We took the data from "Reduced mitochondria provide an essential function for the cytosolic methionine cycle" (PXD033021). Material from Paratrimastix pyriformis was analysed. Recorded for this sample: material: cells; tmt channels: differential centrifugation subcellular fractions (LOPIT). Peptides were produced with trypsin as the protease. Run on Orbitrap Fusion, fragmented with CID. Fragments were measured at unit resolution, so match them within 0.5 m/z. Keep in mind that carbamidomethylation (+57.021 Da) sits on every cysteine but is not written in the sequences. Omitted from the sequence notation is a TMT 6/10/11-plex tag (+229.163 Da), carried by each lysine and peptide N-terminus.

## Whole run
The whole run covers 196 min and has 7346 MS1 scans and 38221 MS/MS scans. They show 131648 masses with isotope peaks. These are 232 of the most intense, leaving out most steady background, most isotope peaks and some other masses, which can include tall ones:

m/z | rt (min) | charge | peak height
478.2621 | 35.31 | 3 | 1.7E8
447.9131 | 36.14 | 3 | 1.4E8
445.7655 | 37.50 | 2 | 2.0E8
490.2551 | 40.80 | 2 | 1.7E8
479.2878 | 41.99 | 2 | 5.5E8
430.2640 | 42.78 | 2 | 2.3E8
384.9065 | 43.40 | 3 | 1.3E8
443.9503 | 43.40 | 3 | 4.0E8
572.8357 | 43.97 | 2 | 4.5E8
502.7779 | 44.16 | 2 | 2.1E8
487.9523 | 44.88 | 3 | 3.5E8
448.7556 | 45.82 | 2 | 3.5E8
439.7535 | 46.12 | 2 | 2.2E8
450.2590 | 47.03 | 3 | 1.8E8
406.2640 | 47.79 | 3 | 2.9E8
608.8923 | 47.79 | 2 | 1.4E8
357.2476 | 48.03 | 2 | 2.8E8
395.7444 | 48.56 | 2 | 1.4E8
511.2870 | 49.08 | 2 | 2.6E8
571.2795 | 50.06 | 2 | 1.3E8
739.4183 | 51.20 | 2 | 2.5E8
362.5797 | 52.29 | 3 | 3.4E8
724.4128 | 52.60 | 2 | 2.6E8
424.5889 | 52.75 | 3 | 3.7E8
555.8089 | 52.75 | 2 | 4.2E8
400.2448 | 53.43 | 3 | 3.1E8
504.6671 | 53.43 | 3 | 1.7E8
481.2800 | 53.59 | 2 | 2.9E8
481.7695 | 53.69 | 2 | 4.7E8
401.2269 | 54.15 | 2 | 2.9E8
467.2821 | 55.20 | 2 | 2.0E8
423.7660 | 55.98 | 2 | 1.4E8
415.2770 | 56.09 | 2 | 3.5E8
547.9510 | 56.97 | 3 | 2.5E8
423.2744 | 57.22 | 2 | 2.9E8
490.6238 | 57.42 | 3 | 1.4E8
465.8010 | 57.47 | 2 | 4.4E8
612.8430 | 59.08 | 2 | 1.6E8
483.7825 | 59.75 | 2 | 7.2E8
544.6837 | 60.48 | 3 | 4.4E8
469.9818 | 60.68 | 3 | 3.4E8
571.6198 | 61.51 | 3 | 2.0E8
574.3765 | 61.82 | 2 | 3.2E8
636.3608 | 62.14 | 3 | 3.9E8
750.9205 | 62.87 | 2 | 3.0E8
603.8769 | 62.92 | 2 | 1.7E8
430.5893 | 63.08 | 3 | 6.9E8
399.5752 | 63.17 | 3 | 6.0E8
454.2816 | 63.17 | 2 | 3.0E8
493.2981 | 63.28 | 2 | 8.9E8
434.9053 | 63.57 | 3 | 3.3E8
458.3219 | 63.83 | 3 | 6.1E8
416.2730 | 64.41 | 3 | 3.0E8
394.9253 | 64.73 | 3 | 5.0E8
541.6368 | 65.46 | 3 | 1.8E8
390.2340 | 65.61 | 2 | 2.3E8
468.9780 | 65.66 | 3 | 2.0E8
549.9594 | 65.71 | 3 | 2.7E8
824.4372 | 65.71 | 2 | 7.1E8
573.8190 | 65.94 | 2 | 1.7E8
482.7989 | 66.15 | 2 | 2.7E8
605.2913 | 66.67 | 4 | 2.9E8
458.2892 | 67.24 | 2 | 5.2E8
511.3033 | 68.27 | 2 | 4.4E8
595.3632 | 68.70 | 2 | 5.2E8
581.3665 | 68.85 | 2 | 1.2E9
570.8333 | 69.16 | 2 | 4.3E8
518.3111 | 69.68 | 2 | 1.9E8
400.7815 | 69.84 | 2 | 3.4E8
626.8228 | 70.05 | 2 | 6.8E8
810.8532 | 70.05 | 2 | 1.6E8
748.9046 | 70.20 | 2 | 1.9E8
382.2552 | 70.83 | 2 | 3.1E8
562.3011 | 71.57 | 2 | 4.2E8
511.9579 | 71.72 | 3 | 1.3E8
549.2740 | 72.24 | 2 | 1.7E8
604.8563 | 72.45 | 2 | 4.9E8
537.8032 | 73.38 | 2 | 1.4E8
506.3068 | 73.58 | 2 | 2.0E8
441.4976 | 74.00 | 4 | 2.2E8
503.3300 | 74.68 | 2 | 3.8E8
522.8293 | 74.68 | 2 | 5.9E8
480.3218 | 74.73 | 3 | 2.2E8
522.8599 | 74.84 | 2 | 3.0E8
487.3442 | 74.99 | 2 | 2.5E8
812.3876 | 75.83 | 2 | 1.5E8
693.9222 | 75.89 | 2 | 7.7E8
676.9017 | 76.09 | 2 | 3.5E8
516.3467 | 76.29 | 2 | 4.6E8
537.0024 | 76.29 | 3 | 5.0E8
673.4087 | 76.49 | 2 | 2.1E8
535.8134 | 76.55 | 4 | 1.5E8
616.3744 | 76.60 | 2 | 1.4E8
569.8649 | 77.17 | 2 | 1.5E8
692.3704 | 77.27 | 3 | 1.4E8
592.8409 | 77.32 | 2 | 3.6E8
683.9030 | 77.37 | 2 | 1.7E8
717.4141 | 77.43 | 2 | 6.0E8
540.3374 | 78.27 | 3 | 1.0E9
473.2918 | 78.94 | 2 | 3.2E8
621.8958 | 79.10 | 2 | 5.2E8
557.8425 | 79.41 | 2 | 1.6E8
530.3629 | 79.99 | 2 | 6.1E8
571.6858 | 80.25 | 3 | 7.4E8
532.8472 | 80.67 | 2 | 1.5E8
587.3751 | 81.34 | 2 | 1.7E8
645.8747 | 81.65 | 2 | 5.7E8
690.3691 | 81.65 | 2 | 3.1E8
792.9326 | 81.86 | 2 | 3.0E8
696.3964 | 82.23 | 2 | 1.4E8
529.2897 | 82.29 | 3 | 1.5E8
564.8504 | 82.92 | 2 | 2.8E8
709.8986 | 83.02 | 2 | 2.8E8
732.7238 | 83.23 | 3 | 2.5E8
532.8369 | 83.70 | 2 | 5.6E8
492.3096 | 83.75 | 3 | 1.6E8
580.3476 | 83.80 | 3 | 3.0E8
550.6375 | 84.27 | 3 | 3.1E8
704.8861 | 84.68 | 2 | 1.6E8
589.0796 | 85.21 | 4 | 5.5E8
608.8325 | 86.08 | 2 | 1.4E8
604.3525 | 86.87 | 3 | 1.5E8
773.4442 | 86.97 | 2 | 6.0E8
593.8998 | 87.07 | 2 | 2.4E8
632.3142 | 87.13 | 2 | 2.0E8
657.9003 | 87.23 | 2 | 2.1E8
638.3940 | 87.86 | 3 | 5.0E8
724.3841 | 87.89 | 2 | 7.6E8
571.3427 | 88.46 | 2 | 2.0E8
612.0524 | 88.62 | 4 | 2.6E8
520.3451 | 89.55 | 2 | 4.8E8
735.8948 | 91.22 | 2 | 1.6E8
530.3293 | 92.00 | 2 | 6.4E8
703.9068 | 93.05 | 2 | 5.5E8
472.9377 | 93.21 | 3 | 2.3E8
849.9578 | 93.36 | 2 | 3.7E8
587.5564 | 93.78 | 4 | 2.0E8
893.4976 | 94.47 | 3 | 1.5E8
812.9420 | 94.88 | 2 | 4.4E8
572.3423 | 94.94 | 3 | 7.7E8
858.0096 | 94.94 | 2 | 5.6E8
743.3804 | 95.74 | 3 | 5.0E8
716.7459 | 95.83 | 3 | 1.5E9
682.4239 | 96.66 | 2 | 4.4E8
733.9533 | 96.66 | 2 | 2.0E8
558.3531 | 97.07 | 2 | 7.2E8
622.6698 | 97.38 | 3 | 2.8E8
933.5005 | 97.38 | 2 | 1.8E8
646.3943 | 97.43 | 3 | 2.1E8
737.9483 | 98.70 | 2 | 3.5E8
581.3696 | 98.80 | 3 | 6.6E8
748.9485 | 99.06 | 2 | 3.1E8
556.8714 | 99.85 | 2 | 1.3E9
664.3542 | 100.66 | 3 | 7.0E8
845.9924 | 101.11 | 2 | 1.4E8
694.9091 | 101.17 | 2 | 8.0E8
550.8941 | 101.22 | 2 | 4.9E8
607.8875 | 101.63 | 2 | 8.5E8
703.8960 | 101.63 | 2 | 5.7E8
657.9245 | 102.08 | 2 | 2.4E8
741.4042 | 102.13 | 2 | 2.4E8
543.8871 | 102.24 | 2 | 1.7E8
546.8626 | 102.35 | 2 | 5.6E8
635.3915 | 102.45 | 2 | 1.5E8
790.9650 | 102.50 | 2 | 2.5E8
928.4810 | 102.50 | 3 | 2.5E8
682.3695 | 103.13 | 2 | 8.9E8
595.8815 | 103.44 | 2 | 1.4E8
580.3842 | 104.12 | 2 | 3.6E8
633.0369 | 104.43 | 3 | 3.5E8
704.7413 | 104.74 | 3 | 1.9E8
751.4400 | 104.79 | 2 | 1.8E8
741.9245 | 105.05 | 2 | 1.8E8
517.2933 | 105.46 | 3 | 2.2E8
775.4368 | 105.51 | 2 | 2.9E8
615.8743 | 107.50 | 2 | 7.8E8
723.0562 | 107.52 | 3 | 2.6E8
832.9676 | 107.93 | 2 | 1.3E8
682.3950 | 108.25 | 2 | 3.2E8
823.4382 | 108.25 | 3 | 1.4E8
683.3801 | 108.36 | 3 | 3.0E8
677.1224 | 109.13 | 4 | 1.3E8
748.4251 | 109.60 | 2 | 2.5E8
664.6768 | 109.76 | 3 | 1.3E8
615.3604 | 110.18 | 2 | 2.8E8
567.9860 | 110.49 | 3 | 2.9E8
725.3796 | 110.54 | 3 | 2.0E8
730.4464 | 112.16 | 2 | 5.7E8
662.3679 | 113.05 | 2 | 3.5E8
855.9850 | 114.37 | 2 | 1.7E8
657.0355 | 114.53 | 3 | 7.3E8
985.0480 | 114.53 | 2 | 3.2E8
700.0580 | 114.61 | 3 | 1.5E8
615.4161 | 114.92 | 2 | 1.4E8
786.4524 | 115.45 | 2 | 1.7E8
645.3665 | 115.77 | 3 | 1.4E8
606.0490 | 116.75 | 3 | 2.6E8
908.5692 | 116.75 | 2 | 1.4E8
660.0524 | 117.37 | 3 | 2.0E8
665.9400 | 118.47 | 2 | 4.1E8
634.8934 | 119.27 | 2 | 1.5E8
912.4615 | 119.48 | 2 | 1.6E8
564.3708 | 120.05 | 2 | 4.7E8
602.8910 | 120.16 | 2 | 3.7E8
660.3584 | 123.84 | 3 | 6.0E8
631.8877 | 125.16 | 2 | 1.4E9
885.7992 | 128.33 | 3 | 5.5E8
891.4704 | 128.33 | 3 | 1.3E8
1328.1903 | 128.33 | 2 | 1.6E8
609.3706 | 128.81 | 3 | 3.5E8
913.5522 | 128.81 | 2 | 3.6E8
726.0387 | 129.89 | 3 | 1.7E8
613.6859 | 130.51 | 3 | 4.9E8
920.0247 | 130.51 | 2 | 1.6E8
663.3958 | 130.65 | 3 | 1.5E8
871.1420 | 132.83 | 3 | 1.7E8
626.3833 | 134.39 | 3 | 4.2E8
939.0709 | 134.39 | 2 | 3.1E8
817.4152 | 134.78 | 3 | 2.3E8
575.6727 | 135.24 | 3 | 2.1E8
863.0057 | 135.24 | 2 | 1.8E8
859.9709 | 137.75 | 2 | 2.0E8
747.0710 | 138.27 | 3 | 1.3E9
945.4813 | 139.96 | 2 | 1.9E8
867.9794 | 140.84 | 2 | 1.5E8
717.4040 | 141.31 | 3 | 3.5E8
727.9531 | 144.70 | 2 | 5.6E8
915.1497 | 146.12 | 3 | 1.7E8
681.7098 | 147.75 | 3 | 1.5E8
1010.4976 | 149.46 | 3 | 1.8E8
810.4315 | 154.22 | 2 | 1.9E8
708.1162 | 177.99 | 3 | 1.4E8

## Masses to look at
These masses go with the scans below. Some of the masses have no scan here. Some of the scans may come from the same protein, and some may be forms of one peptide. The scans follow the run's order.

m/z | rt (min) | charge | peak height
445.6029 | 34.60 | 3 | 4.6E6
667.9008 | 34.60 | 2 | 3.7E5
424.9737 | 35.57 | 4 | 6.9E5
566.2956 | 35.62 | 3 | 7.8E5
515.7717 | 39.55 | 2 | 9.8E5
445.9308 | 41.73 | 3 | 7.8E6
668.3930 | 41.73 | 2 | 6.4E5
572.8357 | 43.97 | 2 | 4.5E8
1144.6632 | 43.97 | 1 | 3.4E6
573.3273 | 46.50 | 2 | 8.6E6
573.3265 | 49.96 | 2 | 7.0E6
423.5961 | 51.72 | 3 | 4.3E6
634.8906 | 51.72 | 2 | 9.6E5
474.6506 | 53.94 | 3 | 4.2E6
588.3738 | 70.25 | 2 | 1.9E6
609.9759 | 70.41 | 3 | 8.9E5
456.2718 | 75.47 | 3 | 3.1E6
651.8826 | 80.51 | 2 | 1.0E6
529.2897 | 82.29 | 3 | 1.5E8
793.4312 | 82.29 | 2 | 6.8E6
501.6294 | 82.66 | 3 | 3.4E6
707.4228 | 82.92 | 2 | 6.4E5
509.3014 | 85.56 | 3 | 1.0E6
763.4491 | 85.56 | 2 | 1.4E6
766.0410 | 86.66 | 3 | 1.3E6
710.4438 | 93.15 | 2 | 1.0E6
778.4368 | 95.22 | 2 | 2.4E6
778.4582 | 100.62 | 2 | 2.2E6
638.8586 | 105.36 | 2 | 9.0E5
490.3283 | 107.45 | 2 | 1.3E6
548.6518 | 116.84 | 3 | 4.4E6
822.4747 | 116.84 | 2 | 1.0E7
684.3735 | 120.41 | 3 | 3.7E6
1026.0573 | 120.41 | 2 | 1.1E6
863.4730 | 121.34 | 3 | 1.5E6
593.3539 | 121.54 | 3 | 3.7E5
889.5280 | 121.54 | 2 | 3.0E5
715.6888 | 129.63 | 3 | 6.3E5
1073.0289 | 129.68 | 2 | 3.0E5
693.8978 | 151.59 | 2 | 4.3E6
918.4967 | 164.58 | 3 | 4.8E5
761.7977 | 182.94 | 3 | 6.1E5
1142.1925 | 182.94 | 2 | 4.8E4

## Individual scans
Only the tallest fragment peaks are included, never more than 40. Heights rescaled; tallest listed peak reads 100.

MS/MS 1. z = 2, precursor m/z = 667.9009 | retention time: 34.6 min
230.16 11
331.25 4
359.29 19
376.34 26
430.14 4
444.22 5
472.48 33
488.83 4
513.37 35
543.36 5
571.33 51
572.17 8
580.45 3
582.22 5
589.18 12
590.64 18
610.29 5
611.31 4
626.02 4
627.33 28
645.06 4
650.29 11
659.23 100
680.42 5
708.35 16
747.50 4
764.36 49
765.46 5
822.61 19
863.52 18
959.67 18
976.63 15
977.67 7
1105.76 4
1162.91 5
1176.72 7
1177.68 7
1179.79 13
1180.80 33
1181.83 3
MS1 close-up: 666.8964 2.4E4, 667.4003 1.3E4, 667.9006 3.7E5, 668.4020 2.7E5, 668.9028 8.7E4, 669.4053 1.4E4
Ranked matches:
* ELVHNHK 99%
From: 40S ribosomal protein S6 (PAPYR_10162, A0ABQ8UC79)
Assignments: 331.25 a1, 359.29 b1, 376.34 y1, 444.22 a2, 472.48 b2, 488.83 y6++, 513.37 y2, 543.36 a3, 571.33 b3, 572.17 b3 M+1, 610.29 y3-NH3, 627.33 y3, 659.23 precursor-H2O++, 680.42 a4, 708.35 b4, 747.50 y4-NH3, 764.36 y4, 765.46 y4 M+1, 822.61 b5, 863.52 y5, 959.67 b6 or y6-NH3, 976.63 y6, 977.67 y6 M+1

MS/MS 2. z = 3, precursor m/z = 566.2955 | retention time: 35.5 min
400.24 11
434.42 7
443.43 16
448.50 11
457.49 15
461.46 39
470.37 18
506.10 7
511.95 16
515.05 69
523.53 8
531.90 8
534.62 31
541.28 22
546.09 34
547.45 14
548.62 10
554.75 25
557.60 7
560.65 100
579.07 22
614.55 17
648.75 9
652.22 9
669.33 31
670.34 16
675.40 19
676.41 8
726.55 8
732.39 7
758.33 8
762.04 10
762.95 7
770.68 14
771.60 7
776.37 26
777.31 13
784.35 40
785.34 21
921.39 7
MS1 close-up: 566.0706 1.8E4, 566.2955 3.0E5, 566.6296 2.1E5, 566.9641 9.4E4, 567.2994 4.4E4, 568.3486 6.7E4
Ranked matches:
* AVFQTHDQASHAR 99%
From: RNA-binding protein with multiple splicing 2 (PAPYR_6938, A0ABQ8UIN8)
Assignments: 400.24 b2, 457.49 b6++, 461.46 y8++, 470.37 y4, 511.95 y9++, 515.05 b7++, 541.28 y5, 547.45 b3, 560.65 precursor-H2O+++, 579.07 b8++, 614.55 b9++, 669.33 y6, 670.34 y6 M+1, 675.40 b4, 676.41 b4 M+1, 726.55 b11++, 758.33 b5-H2O, 762.04 b12++, 776.37 b5, 777.31 b5 M+1, 784.35 y7, 785.34 y7 M+1, 921.39 y8

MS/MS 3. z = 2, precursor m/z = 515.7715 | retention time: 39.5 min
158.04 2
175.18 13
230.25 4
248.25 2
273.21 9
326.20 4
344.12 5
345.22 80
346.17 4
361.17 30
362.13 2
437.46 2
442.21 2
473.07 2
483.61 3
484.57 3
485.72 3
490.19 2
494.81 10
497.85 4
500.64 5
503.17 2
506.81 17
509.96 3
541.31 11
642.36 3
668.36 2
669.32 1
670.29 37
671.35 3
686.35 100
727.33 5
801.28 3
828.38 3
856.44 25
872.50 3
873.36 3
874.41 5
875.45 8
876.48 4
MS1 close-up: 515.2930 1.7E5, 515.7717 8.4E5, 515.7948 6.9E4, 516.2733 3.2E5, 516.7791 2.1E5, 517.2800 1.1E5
Ranked matches:
* DPVEGER 99%
From: RNA-binding protein with multiple splicing 2 (PAPYR_6938, A0ABQ8UIN8)
Assignments: 175.18 y1, 344.12 y3-NH3, 345.22 b1, 361.17 y3, 362.13 y3 M+1, 442.21 b2, 506.81 precursor-H2O++, 541.31 b3, 642.36 a4, 668.36 y6-H2O, 670.29 b4, 671.35 b4 M+1, 686.35 y6, 727.33 b5, 828.38 a6, 856.44 b6

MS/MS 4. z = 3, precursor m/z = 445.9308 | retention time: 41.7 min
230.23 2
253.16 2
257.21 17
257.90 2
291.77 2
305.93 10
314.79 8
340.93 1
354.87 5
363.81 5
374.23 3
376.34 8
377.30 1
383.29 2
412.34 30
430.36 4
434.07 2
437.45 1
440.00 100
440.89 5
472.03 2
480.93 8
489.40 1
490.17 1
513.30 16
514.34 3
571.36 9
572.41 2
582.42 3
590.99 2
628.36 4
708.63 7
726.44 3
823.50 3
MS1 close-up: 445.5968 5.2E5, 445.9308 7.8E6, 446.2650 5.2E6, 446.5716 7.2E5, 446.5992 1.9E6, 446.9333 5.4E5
Relative to scan 1, this peptide measures about 0.98 Da heavier. The peaks in common include scan 1's b3, y1 and y2.
Ranked matches:
* ELVHN(+0.98)HK 99%
From: 40S ribosomal protein S6 (PAPYR_10162, A0ABQ8UC79)
Assignments: 257.21 y2++, 314.79 y3++, 354.87 b4++, 376.34 y1, 377.30 y1 M+1, 383.29 y4++, 412.34 b5++, 440.00 precursor-H2O+++, 513.30 y2, 514.34 y2 M+1, 571.36 b3, 572.41 b3 M+1, 628.36 y3, 823.50 b5

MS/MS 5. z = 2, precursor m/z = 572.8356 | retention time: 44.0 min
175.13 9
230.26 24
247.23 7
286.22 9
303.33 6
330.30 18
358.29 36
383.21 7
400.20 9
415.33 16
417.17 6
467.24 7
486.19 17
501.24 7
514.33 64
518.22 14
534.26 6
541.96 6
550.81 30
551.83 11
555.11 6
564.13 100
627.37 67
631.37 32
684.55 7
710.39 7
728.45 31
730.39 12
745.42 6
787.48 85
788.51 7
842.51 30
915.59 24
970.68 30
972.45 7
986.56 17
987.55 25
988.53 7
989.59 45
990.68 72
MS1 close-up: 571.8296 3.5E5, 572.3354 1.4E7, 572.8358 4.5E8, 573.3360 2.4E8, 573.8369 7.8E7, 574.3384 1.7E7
Ranked matches:
* QGVLTNQR 99%
From: 40S ribosomal protein S6 (PAPYR_10162, A0ABQ8UC79)
Assignments: 175.13 y1, 286.22 y2-NH3, 303.33 y2, 330.30 a1, 358.29 b1, 400.20 y3-NH3, 415.33 b2, 417.17 y3, 501.24 y4-NH3, 514.33 b3, 518.22 y4, 564.13 precursor-H2O++, 627.37 b4, 631.37 y5, 710.39 b5-H2O, 728.45 b5, 730.39 y6, 787.48 y7, 788.51 y7 M+1, 842.51 b6, 970.68 b7

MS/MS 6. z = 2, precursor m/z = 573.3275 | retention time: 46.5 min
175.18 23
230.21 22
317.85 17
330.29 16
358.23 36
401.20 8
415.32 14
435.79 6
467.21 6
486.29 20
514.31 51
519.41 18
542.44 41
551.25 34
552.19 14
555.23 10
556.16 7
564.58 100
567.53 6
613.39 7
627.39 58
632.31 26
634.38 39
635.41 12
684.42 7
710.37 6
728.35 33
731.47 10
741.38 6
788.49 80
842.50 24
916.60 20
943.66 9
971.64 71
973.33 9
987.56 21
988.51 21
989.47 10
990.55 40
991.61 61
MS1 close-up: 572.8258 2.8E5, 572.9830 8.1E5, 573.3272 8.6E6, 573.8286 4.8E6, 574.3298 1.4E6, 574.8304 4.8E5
Compared with scan 5, this peptide measures about 0.98 Da heavier. Recurring here: that scan's b1, b2, b3, b4, b5, b6 and y1.
Ranked matches:
* QGVLTNQ(+0.98)R 99%
From: 40S ribosomal protein S6 (PAPYR_10162, A0ABQ8UC79)
Assignments: 175.18 y1, 330.29 a1, 358.23 b1, 401.20 y3-NH3, 415.32 b2, 486.29 a3, 514.31 b3, 519.41 y4, 564.58 precursor-H2O++, 627.39 b4, 632.31 y5, 710.37 b5-H2O, 728.35 b5, 731.47 y6, 788.49 y7, 842.50 b6, 971.64 b7

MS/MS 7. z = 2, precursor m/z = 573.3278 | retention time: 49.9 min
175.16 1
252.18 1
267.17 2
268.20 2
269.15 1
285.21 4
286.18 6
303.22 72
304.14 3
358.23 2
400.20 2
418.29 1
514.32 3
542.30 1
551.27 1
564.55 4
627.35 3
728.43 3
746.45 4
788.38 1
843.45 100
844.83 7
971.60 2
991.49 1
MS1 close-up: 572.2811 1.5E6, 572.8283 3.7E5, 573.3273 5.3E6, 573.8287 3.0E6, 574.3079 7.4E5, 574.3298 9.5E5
The same precursor as scan 6, but 3 min later. A modification may sit on another residue here, which would move the fragments between the two sites. Recurring here: that scan's b1, b3, b4, b5, b7 and y1.
Ranked matches:
* QGVLTN(+0.98)QR 99%
From: 40S ribosomal protein S6 (PAPYR_10162, A0ABQ8UC79)
Assignments: 175.16 y1, 285.21 y2-H2O, 286.18 y2-NH3, 303.22 y2, 358.23 b1, 400.20 y3-H2O, 418.29 y3, 514.32 b3, 564.55 precursor-H2O++, 627.35 b4, 728.43 b5, 843.45 b6, 971.60 b7

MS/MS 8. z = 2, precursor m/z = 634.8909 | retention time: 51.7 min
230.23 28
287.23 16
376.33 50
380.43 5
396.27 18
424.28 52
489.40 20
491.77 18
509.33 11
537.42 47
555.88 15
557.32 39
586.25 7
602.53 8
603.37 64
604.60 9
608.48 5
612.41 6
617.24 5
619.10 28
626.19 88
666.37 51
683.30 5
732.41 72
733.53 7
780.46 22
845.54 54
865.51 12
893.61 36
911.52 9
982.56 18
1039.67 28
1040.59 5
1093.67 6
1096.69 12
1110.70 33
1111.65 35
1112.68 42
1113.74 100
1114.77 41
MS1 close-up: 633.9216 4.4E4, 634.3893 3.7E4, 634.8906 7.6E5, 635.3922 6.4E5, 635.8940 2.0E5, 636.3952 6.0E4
Ranked matches:
* GHIENLK 99%
From: Arsenite methyltransferase (PAPYR_6940, A0ABQ8UHB6)
Assignments: 287.23 b1, 376.33 y1, 396.27 a2, 424.28 b2, 489.40 y2, 491.77 y6++, 509.33 a3, 537.42 b3, 603.37 y3, 626.19 precursor-H2O++, 666.37 b4, 732.41 y4, 733.53 y4 M+1, 780.46 b5, 845.54 y5, 865.51 a6, 893.61 b6, 982.56 y6

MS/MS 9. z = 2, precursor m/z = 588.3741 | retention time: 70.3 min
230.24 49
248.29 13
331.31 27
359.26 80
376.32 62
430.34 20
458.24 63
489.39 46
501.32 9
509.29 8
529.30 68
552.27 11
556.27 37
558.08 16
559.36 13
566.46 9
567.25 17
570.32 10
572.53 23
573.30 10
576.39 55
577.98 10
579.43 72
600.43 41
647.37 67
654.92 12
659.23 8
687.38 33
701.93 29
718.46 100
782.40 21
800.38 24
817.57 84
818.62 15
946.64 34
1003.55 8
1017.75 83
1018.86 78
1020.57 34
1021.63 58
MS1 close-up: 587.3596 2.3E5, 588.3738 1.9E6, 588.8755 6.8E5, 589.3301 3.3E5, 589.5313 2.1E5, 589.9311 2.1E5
Ranked matches:
* EVAASLK 99%
From: Phospholipase D (PAPYR_1545, A0ABQ8URV9)
Assignments: 331.31 a1, 359.26 b1, 376.32 y1, 430.34 a2, 458.24 b2, 489.39 y2, 501.32 a3, 529.30 b3, 559.36 y3-NH3, 576.39 y3, 579.43 precursor-H2O++, 600.43 b4, 647.37 y4, 687.38 b5, 718.46 y5, 782.40 b6-H2O, 800.38 b6, 817.57 y6, 818.62 y6 M+1

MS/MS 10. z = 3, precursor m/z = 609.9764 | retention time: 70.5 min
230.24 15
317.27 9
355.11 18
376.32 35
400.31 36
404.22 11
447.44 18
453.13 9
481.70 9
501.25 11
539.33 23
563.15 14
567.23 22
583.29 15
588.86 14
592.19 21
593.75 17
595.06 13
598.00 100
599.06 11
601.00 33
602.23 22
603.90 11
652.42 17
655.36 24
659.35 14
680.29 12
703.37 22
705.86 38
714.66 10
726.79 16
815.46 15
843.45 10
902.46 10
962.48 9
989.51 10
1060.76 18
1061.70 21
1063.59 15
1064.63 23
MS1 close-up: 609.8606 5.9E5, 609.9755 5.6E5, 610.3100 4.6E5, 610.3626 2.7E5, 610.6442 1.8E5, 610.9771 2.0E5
Ranked matches:
* AM(+15.99)QTLDGYTTTPGAR 90%
From: RNA-binding protein with multiple splicing 2 (PAPYR_6938, A0ABQ8UIN8)
Assignments: 400.31 y4, 481.70 b7++, 501.25 y5, 563.15 b8++, 655.36 b10-H2O++, 659.35 b4-H2O, 703.37 y7, 705.86 b11-H2O++, 962.48 b7

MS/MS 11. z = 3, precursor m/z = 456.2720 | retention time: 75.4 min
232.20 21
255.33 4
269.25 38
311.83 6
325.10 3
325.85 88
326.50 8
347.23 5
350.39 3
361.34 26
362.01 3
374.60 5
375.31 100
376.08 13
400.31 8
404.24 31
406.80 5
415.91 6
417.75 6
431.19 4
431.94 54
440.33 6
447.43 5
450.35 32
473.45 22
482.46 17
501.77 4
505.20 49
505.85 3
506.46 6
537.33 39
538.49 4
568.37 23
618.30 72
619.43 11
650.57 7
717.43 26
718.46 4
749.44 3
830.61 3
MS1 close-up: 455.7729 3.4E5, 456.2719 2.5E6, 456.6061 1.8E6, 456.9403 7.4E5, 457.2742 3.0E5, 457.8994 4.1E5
Ranked matches:
* AVHLVLTGN(+0.98)GR 99%
From: Phospholipase D (PAPYR_1545, A0ABQ8URV9)
Assignments: 232.20 y2, 269.25 b3++, 325.85 b4++, 347.23 y3, 375.31 b5++, 400.31 b2, 404.24 y4, 406.80 y8-H2O++, 415.91 y8++, 431.94 b6++, 450.35 precursor-H2O+++, 473.45 b7-H2O++, 482.46 b7++, 505.20 y5, 537.33 b3, 538.49 b3 M+1, 568.37 b9++, 618.30 y6, 619.43 y6 M+1, 650.57 b4, 717.43 y7, 718.46 y7 M+1, 749.44 b5, 830.61 y8

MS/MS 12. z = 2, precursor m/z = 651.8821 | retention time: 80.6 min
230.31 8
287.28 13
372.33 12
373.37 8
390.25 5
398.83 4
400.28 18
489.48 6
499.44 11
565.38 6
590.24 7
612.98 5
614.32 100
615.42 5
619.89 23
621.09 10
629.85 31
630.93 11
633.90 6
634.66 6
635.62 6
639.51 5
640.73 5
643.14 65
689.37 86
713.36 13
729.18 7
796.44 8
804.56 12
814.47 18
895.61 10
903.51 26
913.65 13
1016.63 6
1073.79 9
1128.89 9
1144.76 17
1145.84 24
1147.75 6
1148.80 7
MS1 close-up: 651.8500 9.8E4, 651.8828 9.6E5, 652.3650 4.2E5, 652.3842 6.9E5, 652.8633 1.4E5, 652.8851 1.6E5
Ranked matches:
* GIVDVTVTNR 99%
From: Phospholipase D (PAPYR_1545, A0ABQ8URV9)
Assignments: 287.28 b1, 372.33 a2, 390.25 y3, 400.28 b2, 489.48 y4, 499.44 b3, 590.24 y5, 614.32 b4, 615.42 b4 M+1, 643.14 precursor-H2O++, 689.37 y6, 713.36 b5, 796.44 b6-H2O, 804.56 y7, 814.47 b6, 895.61 b7-H2O, 903.51 y8, 913.65 b7, 1016.63 y9, 1128.89 b9

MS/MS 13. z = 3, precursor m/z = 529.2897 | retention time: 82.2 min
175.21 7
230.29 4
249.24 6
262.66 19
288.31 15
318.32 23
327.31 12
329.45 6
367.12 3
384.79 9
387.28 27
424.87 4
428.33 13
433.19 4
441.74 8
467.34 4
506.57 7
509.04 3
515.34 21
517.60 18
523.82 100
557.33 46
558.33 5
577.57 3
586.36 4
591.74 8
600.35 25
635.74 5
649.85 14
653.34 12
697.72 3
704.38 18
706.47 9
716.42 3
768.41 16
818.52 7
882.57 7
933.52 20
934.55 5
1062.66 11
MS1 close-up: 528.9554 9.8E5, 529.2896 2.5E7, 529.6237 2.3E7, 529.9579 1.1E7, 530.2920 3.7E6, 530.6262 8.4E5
Ranked matches:
* VVEFNDEHVLR 99%
From: 40S ribosomal protein S6 (PAPYR_10162, A0ABQ8UC79)
Assignments: 175.21 y1, 262.66 y4++, 288.31 y2, 318.32 y5-H2O++, 327.31 y5++, 329.45 b1, 384.79 y6++, 387.28 y3, 428.33 b2, 441.74 y7++, 467.34 b6++, 515.34 y8++, 557.33 b3, 558.33 b3 M+1, 591.74 b8-H2O++ or b8-NH3++, 600.35 b8++, 649.85 b9++, 653.34 y5, 704.38 b4, 706.47 b10++, 768.41 y6, 818.52 b5, 882.57 y7, 933.52 b6, 934.55 b6 M+1, 1062.66 b7

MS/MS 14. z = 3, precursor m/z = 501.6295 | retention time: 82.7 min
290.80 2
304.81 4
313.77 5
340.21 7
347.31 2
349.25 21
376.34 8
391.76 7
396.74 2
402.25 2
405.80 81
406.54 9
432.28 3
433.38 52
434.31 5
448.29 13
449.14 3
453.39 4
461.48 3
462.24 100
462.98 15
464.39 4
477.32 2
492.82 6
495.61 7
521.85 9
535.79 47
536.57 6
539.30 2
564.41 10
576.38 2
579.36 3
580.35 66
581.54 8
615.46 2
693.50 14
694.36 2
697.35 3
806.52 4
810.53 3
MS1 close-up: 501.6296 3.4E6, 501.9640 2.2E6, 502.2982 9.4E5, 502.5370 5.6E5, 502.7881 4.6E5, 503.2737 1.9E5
Ranked matches:
* GDHSALLFGK 99%
From: Serine/threonine-protein phosphatase (PAPYR_4344, A0ABQ8UK64)
Assignments: 347.31 y4++, 349.25 b5++, 376.34 y1, 402.25 b2, 405.80 b6++, 406.54 y9+++, 433.38 y2, 434.31 y2 M+1, 462.24 b7++, 535.79 b8++, 539.30 b3, 564.41 b9++, 580.35 y3, 581.54 y3 M+1, 693.50 y4, 694.36 y4 M+1, 697.35 b5, 806.52 y5, 810.53 b6

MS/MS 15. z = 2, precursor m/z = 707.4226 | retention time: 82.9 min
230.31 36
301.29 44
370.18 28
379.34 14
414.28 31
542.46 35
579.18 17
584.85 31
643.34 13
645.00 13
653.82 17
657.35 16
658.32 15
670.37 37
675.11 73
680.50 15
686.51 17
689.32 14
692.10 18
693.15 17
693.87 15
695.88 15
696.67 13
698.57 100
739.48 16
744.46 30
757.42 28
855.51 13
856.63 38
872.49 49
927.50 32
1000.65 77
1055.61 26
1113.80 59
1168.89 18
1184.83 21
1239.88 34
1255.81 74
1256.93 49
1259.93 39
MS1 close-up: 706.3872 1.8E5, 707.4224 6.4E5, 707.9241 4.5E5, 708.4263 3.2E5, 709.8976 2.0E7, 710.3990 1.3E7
Ranked matches:
* ALQQSVAQLAR 99%
From: Phospholipase D (PAPYR_1545, A0ABQ8URV9)
Assignments: 301.29 b1, 414.28 b2, 542.46 b3, 657.35 y6, 670.37 b4, 698.57 precursor-H2O++, 739.48 b5-H2O, 744.46 y7, 757.42 b5, 855.51 y8-NH3, 856.63 b6, 872.49 y8, 927.50 b7, 1000.65 y9, 1055.61 b8, 1113.80 y10, 1168.89 b9, 1239.88 b10

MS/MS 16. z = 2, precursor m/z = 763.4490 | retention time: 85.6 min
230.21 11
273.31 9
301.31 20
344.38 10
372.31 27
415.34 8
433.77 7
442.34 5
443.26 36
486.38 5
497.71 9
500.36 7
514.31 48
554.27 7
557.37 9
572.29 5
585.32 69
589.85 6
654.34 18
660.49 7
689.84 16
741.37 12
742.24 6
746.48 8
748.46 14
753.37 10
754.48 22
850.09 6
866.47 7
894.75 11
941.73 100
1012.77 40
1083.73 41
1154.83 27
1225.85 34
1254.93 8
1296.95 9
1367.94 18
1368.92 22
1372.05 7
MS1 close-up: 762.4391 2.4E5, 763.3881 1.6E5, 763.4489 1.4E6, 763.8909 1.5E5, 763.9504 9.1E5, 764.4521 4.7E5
Ranked matches:
* AAAAAPAISTLSPR 99%
From: Phospholipase D (PAPYR_1545, A0ABQ8URV9)
Assignments: 273.31 a1, 301.31 b1, 344.38 a2, 372.31 b2, 415.34 a3, 443.26 b3, 486.38 a4, 514.31 b4, 557.37 a5, 585.32 b5, 654.34 a6, 660.49 y6, 753.37 b7, 754.48 precursor-H2O++, 866.47 b8, 941.73 y9, 1012.77 y10, 1083.73 y11, 1154.83 y12, 1225.85 y13, 1254.93 b12

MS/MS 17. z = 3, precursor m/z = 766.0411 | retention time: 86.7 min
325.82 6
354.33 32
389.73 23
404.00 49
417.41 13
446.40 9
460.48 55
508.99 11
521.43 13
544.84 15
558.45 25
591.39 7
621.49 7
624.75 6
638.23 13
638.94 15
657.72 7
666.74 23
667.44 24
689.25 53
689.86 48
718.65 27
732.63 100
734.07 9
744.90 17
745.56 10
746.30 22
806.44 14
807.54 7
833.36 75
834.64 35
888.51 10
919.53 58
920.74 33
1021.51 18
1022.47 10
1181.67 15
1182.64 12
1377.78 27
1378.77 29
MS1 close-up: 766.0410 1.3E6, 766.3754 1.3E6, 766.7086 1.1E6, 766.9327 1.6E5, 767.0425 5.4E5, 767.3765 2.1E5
Ranked matches:
* GPHEGVLPVCGMPVDEM(+15.99)AR 99%
From: Arsenite methyltransferase (PAPYR_6940, A0ABQ8UHB6)
Assignments: 325.82 b4++, 354.33 b5++, 404.00 b6++, 417.41 y7++, 460.48 b7++, 508.99 b8++, 521.43 b3, 558.45 b9++, 591.39 y10++, 638.23 b10++, 657.72 b11-H2O++, 666.74 b11++, 689.25 y12++, 732.63 b12++, 746.30 y13++, 806.44 b6, 807.54 b6 M+1, 833.36 y7, 919.53 b7, 1021.51 y9, 1022.47 y9 M+1, 1377.78 y12, 1378.77 y12 M+1

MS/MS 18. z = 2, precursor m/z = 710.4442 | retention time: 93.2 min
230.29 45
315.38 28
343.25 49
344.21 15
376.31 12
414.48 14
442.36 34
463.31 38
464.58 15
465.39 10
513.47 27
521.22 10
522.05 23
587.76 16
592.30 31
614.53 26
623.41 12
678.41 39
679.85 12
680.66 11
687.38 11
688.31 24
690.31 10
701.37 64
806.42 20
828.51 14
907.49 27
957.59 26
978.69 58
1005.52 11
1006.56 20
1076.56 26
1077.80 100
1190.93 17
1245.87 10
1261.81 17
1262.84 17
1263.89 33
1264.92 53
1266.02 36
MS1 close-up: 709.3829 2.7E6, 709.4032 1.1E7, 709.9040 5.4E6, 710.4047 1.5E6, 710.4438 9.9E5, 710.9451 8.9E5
Ranked matches:
* LVATTLESK 99%
From: WD domain (PAPYR_3702, A0ABQ8URZ0)
Assignments: 315.38 a1, 343.25 b1, 376.31 y1, 414.48 a2, 442.36 b2, 463.31 y2, 513.47 b3, 592.30 y3, 614.53 b4, 687.38 y4-H2O or a5, 701.37 precursor-H2O++, 806.42 y5, 828.51 b6, 907.49 y6, 957.59 b7, 978.69 y7, 1077.80 y8

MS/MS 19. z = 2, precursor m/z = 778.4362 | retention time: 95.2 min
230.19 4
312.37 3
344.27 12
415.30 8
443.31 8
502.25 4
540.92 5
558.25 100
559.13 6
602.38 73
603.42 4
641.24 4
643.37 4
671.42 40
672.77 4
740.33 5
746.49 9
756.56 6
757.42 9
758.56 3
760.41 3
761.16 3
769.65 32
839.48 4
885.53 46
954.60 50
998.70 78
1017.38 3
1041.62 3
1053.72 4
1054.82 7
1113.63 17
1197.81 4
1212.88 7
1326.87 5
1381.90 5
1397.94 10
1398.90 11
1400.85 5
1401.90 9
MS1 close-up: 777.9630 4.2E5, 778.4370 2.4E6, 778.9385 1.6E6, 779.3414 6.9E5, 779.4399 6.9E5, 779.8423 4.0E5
Ranked matches:
* NVDIPADSVGLAR 99%
From: Phospholipase D (PAPYR_1545, A0ABQ8URV9)
Assignments: 344.27 b1, 415.30 a2, 443.31 b2, 558.25 b3, 559.13 b3 M+1, 602.38 y6, 603.42 y6 M+1, 643.37 a4, 671.42 b4, 769.65 precursor-H2O++, 839.48 b6, 885.53 y9, 954.60 b7, 998.70 y10, 1041.62 b8, 1113.63 y11, 1197.81 b10, 1381.90 b12

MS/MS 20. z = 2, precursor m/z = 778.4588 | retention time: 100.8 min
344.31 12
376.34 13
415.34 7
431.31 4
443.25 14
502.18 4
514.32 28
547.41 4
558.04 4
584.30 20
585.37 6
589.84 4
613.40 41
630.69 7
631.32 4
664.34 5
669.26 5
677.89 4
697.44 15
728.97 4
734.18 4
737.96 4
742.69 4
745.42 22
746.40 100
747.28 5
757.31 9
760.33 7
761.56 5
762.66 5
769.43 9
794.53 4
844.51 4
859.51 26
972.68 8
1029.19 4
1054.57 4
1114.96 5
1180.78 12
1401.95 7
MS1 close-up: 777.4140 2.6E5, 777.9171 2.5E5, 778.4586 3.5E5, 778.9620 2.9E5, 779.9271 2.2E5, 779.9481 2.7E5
Ranked matches:
* GPAEIPGLTDK 90%
From: 40S ribosomal protein S6 (PAPYR_10162, A0ABQ8UC79)
Assignments: 376.34 y1, 584.30 b4, 585.37 b4 M+1, 697.44 b5, 745.42 y5-NH3, 762.66 y5, 769.43 precursor-H2O++, 794.53 b6, 859.51 y6, 972.68 y7, 1180.78 b10

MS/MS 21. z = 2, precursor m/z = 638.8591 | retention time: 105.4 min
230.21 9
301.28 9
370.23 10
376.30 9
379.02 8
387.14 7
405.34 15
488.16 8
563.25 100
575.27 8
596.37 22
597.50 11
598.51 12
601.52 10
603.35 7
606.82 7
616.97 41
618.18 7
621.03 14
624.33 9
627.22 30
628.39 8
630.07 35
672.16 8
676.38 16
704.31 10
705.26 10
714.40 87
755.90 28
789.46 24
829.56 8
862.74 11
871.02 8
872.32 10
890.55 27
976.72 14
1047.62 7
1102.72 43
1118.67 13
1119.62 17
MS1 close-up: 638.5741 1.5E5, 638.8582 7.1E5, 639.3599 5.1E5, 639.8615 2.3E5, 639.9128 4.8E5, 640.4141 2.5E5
Ranked matches:
* AFDLITPDR 99%
From: Phospholipase D (PAPYR_1545, A0ABQ8URV9)
Assignments: 301.28 b1, 370.23 y3-NH3, 387.14 y3, 488.16 y4, 563.25 b3, 630.07 precursor-H2O++, 676.38 b4, 714.40 y6, 789.46 b5, 829.56 y7, 890.55 b6, 1102.72 b8

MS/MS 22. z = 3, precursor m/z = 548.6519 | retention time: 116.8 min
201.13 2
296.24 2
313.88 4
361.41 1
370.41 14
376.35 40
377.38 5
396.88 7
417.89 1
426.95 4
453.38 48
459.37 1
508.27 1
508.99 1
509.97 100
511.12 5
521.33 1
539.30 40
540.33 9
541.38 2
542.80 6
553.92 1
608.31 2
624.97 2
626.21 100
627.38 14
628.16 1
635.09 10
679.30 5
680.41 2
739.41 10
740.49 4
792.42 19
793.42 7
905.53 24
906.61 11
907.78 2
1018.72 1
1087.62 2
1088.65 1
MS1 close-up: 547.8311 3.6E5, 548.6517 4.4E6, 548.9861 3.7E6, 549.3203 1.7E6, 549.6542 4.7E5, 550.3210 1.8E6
Ranked matches:
* DGGYGLLISYK 99%
From: Phospholipase D (PAPYR_1545, A0ABQ8URV9)
Assignments: 313.88 y3++, 370.41 y4++, 376.35 y1, 377.38 y1 M+1, 396.88 b6++, 426.95 y5++, 453.38 b7++, 509.97 b8++, 539.30 y2, 540.33 y2 M+1, 542.80 precursor-H2O+++, 608.31 y3-H2O, 626.21 y3, 627.38 y3 M+1, 635.09 b10++, 679.30 b5, 680.41 b5 M+1, 739.41 y4, 740.49 y4 M+1, 792.42 b6, 793.42 b6 M+1, 905.53 b7, 906.61 b7 M+1, 1087.62 b9-H2O, 1088.65 b9-H2O M+1

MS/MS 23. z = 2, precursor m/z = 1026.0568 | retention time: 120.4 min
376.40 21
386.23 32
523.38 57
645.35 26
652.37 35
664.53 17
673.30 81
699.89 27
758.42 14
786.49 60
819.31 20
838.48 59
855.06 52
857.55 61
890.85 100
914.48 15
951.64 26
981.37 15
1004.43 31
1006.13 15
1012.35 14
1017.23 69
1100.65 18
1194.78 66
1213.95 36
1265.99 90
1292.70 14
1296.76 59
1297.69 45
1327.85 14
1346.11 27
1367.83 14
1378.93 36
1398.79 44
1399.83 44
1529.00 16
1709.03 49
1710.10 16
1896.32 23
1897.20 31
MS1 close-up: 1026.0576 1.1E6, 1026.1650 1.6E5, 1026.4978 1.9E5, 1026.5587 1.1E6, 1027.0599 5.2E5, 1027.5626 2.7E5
Ranked matches:
* ISNEIAGDALGEEFK 99%
From: 40S ribosomal protein S6 (PAPYR_10162, A0ABQ8UC79)
Assignments: 376.40 y1, 523.38 y2, 645.35 a4, 652.37 y3, 673.30 b4, 758.42 a5, 786.49 b5, 838.48 y5, 855.06 y14++, 857.55 b6, 914.48 b7, 951.64 y6, 1017.23 precursor-H2O++, 1100.65 b9, 1194.78 y9, 1213.95 b10, 1265.99 y10, 1378.93 y11, 1399.83 b12, 1529.00 b13, 1709.03 y14, 1710.10 y14 M+1

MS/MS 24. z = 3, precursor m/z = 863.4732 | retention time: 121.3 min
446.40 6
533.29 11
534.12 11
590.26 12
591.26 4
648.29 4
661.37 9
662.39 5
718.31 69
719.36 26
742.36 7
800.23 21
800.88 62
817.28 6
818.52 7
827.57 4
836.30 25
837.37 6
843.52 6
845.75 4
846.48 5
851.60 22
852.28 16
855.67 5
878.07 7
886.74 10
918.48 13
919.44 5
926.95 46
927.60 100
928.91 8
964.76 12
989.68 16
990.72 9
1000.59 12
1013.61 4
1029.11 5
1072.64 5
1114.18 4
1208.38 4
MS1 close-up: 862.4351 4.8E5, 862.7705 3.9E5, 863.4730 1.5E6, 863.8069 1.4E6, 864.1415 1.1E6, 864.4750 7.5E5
Ranked matches:
* AGATVLLGTAACANVATVGAGSTGLR 90%
From: Phospholipase D (PAPYR_1545, A0ABQ8URV9)
Assignments: 446.40 y4, 533.29 y5, 590.26 y6, 591.26 y6 M+1, 661.37 y7, 662.39 y7 M+1, 718.31 y8, 719.36 y8 M+1, 742.36 b6, 800.88 b15++, 817.28 y9, 836.30 b16++, 855.67 b7, 886.74 b17++, 918.48 y10, 919.44 y10 M+1, 926.95 b18-H2O++, 964.76 b19++, 989.68 y11, 990.72 y11 M+1, 1013.61 b9

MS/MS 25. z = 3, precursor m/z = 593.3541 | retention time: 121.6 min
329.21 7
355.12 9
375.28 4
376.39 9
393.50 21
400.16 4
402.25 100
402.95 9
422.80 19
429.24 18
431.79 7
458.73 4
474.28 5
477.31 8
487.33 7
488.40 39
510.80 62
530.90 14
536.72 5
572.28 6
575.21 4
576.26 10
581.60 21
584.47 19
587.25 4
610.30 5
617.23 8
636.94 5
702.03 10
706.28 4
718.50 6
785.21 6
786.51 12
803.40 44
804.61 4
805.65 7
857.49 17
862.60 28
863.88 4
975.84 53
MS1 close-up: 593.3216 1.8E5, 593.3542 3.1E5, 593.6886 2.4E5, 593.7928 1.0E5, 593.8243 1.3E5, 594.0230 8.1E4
Ranked matches:
* TLFITGLPNDTK 99%
From: RNA-binding protein with multiple splicing 2 (PAPYR_6938, A0ABQ8UIN8)
Assignments: 376.39 y1, 402.25 y5++, 422.80 b6-H2O++, 431.79 b6++, 477.31 y2, 487.33 y7++, 488.40 b7++, 702.03 b11++, 706.28 y4, 786.51 y5-NH3, 803.40 y5, 805.65 b5, 862.60 b6, 975.84 b7

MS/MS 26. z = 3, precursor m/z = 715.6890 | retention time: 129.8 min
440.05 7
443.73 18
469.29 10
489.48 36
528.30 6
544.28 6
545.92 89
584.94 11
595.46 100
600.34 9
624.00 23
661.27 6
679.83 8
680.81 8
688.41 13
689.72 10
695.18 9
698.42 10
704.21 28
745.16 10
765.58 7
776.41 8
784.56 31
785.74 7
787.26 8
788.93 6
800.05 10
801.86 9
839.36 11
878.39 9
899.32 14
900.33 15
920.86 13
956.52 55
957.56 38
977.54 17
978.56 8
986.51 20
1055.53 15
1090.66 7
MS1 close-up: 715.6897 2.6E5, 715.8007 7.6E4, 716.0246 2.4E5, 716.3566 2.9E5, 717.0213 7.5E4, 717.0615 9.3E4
Ranked matches:
* TMGAAGCVLVGDPAFYMR 90%
From: GNAT family N-acetyltransferase (PAPYR_6172, A0ABQ8UJT6)
Assignments: 469.29 y3, 489.48 b8++, 528.30 y9++, 545.92 b9++, 584.94 y10++, 595.46 b10++, 624.00 b11++, 661.27 b5, 765.58 b14++, 784.56 y6, 785.74 y6 M+1, 839.36 b15++, 878.39 b7, 899.32 y7 or y17-H2O++, 920.86 b16++, 956.52 y8, 957.56 y8 M+1, 977.54 b8, 978.56 b8 M+1, 1055.53 y9, 1090.66 b9

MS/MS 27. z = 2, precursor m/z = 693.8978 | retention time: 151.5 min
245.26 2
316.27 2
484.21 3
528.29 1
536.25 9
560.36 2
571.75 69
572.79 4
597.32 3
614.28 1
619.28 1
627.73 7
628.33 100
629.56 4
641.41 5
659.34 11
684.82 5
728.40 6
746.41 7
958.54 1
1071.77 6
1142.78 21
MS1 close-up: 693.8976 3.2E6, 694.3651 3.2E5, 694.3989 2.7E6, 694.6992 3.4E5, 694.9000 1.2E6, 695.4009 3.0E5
Ranked matches:
* GCIVSPDIAIL 99%
From: 40S ribosomal protein S6 (PAPYR_10162, A0ABQ8UC79)
Assignments: 245.26 y2, 316.27 y3, 560.36 b3, 659.34 b4, 684.82 precursor-H2O++, 746.41 b5, 958.54 b7, 1071.77 b8, 1142.78 b9

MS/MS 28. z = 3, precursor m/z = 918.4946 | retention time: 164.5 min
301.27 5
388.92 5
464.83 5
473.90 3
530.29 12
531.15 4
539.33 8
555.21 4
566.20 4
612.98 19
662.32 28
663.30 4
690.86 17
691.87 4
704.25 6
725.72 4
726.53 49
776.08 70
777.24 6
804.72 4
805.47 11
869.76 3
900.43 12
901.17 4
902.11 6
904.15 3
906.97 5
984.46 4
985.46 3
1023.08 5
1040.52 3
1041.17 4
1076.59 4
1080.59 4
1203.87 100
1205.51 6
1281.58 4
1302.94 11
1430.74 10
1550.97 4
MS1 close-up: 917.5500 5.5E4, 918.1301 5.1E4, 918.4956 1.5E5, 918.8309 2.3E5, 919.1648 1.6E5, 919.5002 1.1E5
Ranked matches:
* APPAPISTLFVGAVPADWTEDTIR 90%
From: RNA-binding protein with multiple splicing 2 (PAPYR_6938, A0ABQ8UIN8)
Assignments: 301.27 b1, 612.98 b10++, 662.32 b11++, 690.86 b12++, 726.53 b13++, 776.08 b14++, 1203.87 y10, 1302.94 y11, 1430.74 y13, 1550.97 b14

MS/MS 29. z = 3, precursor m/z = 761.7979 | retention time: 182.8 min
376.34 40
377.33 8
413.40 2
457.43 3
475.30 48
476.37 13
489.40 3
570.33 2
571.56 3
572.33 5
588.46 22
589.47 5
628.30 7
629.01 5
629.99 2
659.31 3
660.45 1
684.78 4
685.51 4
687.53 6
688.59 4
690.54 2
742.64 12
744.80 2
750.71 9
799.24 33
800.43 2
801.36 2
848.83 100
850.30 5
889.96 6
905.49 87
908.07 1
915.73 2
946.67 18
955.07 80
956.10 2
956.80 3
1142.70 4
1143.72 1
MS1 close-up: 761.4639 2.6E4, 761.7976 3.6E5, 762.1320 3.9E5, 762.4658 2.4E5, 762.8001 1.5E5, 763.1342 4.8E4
Ranked matches:
* GCIVSPDIAILDLVLVK 99%
From: 40S ribosomal protein S6 (PAPYR_10162, A0ABQ8UC79)
Assignments: 376.34 y1, 377.33 y1 M+1, 457.43 y2-H2O, 475.30 y2, 476.37 y2 M+1, 588.46 y3, 589.47 y3 M+1, 628.30 b10++, 659.31 b4, 660.45 b4 M+1, 687.53 y4, 742.64 b12++, 799.24 b13++, 848.83 b14++, 905.49 b15++, 1142.70 b9, 1143.72 b9 M+1

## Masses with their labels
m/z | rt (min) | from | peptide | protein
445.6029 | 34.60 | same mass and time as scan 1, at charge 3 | ELVHNHK | 40S ribosomal protein S6 (A0ABQ8UC79)
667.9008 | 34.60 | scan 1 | ELVHNHK | 40S ribosomal protein S6 (A0ABQ8UC79)
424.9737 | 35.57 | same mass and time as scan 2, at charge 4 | AVFQTHDQASHAR | RNA-binding protein with multiple splicing 2 (A0ABQ8UIN8)
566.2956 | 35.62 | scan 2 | AVFQTHDQASHAR | RNA-binding protein with multiple splicing 2 (A0ABQ8UIN8)
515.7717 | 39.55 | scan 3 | DPVEGER | RNA-binding protein with multiple splicing 2 (A0ABQ8UIN8)
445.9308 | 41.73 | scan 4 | ELVHN(+0.98)HK | 40S ribosomal protein S6 (A0ABQ8UC79)
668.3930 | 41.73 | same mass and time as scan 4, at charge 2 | ELVHN(+0.98)HK | 40S ribosomal protein S6 (A0ABQ8UC79)
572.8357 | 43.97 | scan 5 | QGVLTNQR | 40S ribosomal protein S6 (A0ABQ8UC79)
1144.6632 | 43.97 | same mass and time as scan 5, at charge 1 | QGVLTNQR | 40S ribosomal protein S6 (A0ABQ8UC79)
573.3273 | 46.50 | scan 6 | QGVLTNQ(+0.98)R | 40S ribosomal protein S6 (A0ABQ8UC79)
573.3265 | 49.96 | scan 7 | QGVLTN(+0.98)QR | 40S ribosomal protein S6 (A0ABQ8UC79)
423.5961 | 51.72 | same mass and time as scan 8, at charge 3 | GHIENLK | Arsenite methyltransferase (A0ABQ8UHB6)
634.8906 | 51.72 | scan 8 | GHIENLK | Arsenite methyltransferase (A0ABQ8UHB6)
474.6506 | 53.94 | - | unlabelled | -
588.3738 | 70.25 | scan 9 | EVAASLK | Phospholipase D (A0ABQ8URV9)
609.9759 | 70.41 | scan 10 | AM(+15.99)QTLDGYTTTPGAR | RNA-binding protein with multiple splicing 2 (A0ABQ8UIN8)
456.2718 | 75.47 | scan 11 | AVHLVLTGN(+0.98)GR | Phospholipase D (A0ABQ8URV9)
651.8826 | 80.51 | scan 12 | GIVDVTVTNR | Phospholipase D (A0ABQ8URV9)
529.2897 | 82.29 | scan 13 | VVEFNDEHVLR | 40S ribosomal protein S6 (A0ABQ8UC79)
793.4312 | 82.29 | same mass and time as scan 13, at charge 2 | VVEFNDEHVLR | 40S ribosomal protein S6 (A0ABQ8UC79)
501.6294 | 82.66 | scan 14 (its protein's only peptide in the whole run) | GDHSALLFGK | Serine/threonine-protein phosphatase (A0ABQ8UK64) (rests on one peptide)
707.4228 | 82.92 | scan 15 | ALQQSVAQLAR | Phospholipase D (A0ABQ8URV9)
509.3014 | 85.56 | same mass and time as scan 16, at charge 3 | AAAAAPAISTLSPR | Phospholipase D (A0ABQ8URV9)
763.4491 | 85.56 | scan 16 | AAAAAPAISTLSPR | Phospholipase D (A0ABQ8URV9)
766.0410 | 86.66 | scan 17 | GPHEGVLPVCGMPVDEM(+15.99)AR | Arsenite methyltransferase (A0ABQ8UHB6)
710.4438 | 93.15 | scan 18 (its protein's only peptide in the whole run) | LVATTLESK | WD domain (A0ABQ8URZ0) (rests on one peptide)
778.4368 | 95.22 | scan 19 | NVDIPADSVGLAR | Phospholipase D (A0ABQ8URV9)
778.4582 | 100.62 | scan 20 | GPAEIPGLTDK | 40S ribosomal protein S6 (A0ABQ8UC79)
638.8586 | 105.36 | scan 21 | AFDLITPDR | Phospholipase D (A0ABQ8URV9)
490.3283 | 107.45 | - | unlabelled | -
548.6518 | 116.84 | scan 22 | DGGYGLLISYK | Phospholipase D (A0ABQ8URV9)
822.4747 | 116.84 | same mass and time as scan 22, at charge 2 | DGGYGLLISYK | Phospholipase D (A0ABQ8URV9)
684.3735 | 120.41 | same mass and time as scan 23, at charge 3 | ISNEIAGDALGEEFK | 40S ribosomal protein S6 (A0ABQ8UC79)
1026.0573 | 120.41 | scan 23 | ISNEIAGDALGEEFK | 40S ribosomal protein S6 (A0ABQ8UC79)
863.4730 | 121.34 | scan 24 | AGATVLLGTAACANVATVGAGSTGLR | Phospholipase D (A0ABQ8URV9)
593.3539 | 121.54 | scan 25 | TLFITGLPNDTK | RNA-binding protein with multiple splicing 2 (A0ABQ8UIN8)
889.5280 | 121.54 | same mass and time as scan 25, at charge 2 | TLFITGLPNDTK | RNA-binding protein with multiple splicing 2 (A0ABQ8UIN8)
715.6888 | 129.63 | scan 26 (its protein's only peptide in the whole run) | TMGAAGCVLVGDPAFYMR | GNAT family N-acetyltransferase (A0ABQ8UJT6) (rests on one peptide)
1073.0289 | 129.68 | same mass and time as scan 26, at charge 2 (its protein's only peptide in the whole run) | TMGAAGCVLVGDPAFYMR | GNAT family N-acetyltransferase (A0ABQ8UJT6) (rests on one peptide)
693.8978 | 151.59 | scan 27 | GCIVSPDIAIL | 40S ribosomal protein S6 (A0ABQ8UC79)
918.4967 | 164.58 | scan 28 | APPAPISTLFVGAVPADWTEDTIR | RNA-binding protein with multiple splicing 2 (A0ABQ8UIN8)
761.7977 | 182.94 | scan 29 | GCIVSPDIAILDLVLVK | 40S ribosomal protein S6 (A0ABQ8UC79)
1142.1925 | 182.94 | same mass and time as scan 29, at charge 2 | GCIVSPDIAILDLVLVK | 40S ribosomal protein S6 (A0ABQ8UC79)

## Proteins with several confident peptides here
- Scans 1, 4, 5, 6, 7, 13, 20, 23, 27 and 29: 7 peptides of 40S ribosomal protein S6 (PAPYR_10162, A0ABQ8UC79). These scans cover residues 15-25, 32-46, 65-72, 99-115, 117-127 and 207-213 of its 234 residues.
- Scans 2, 3, 10, 25 and 28: 5 peptides of RNA-binding protein with multiple splicing 2 (PAPYR_6938, A0ABQ8UIN8). These scans cover residues 31-42, 72-84, 114-120, 179-202 and 239-253 of its 277 residues.
- Scans 8 and 17: 2 peptides of Arsenite methyltransferase (PAPYR_6940, A0ABQ8UHB6). These scans cover residues 165-171 and 515-533 of its 690 residues.
- Scans 9, 11, 12, 15, 16, 19, 21, 22 and 24: 9 peptides of Phospholipase D (PAPYR_1545, A0ABQ8URV9). These scans cover residues 312-324, 336-346, 461-467, 1477-1487, 1518-1526, 1978-1988, 2167-2180, 2403-2428 and 2437-2446 of its 3016 residues.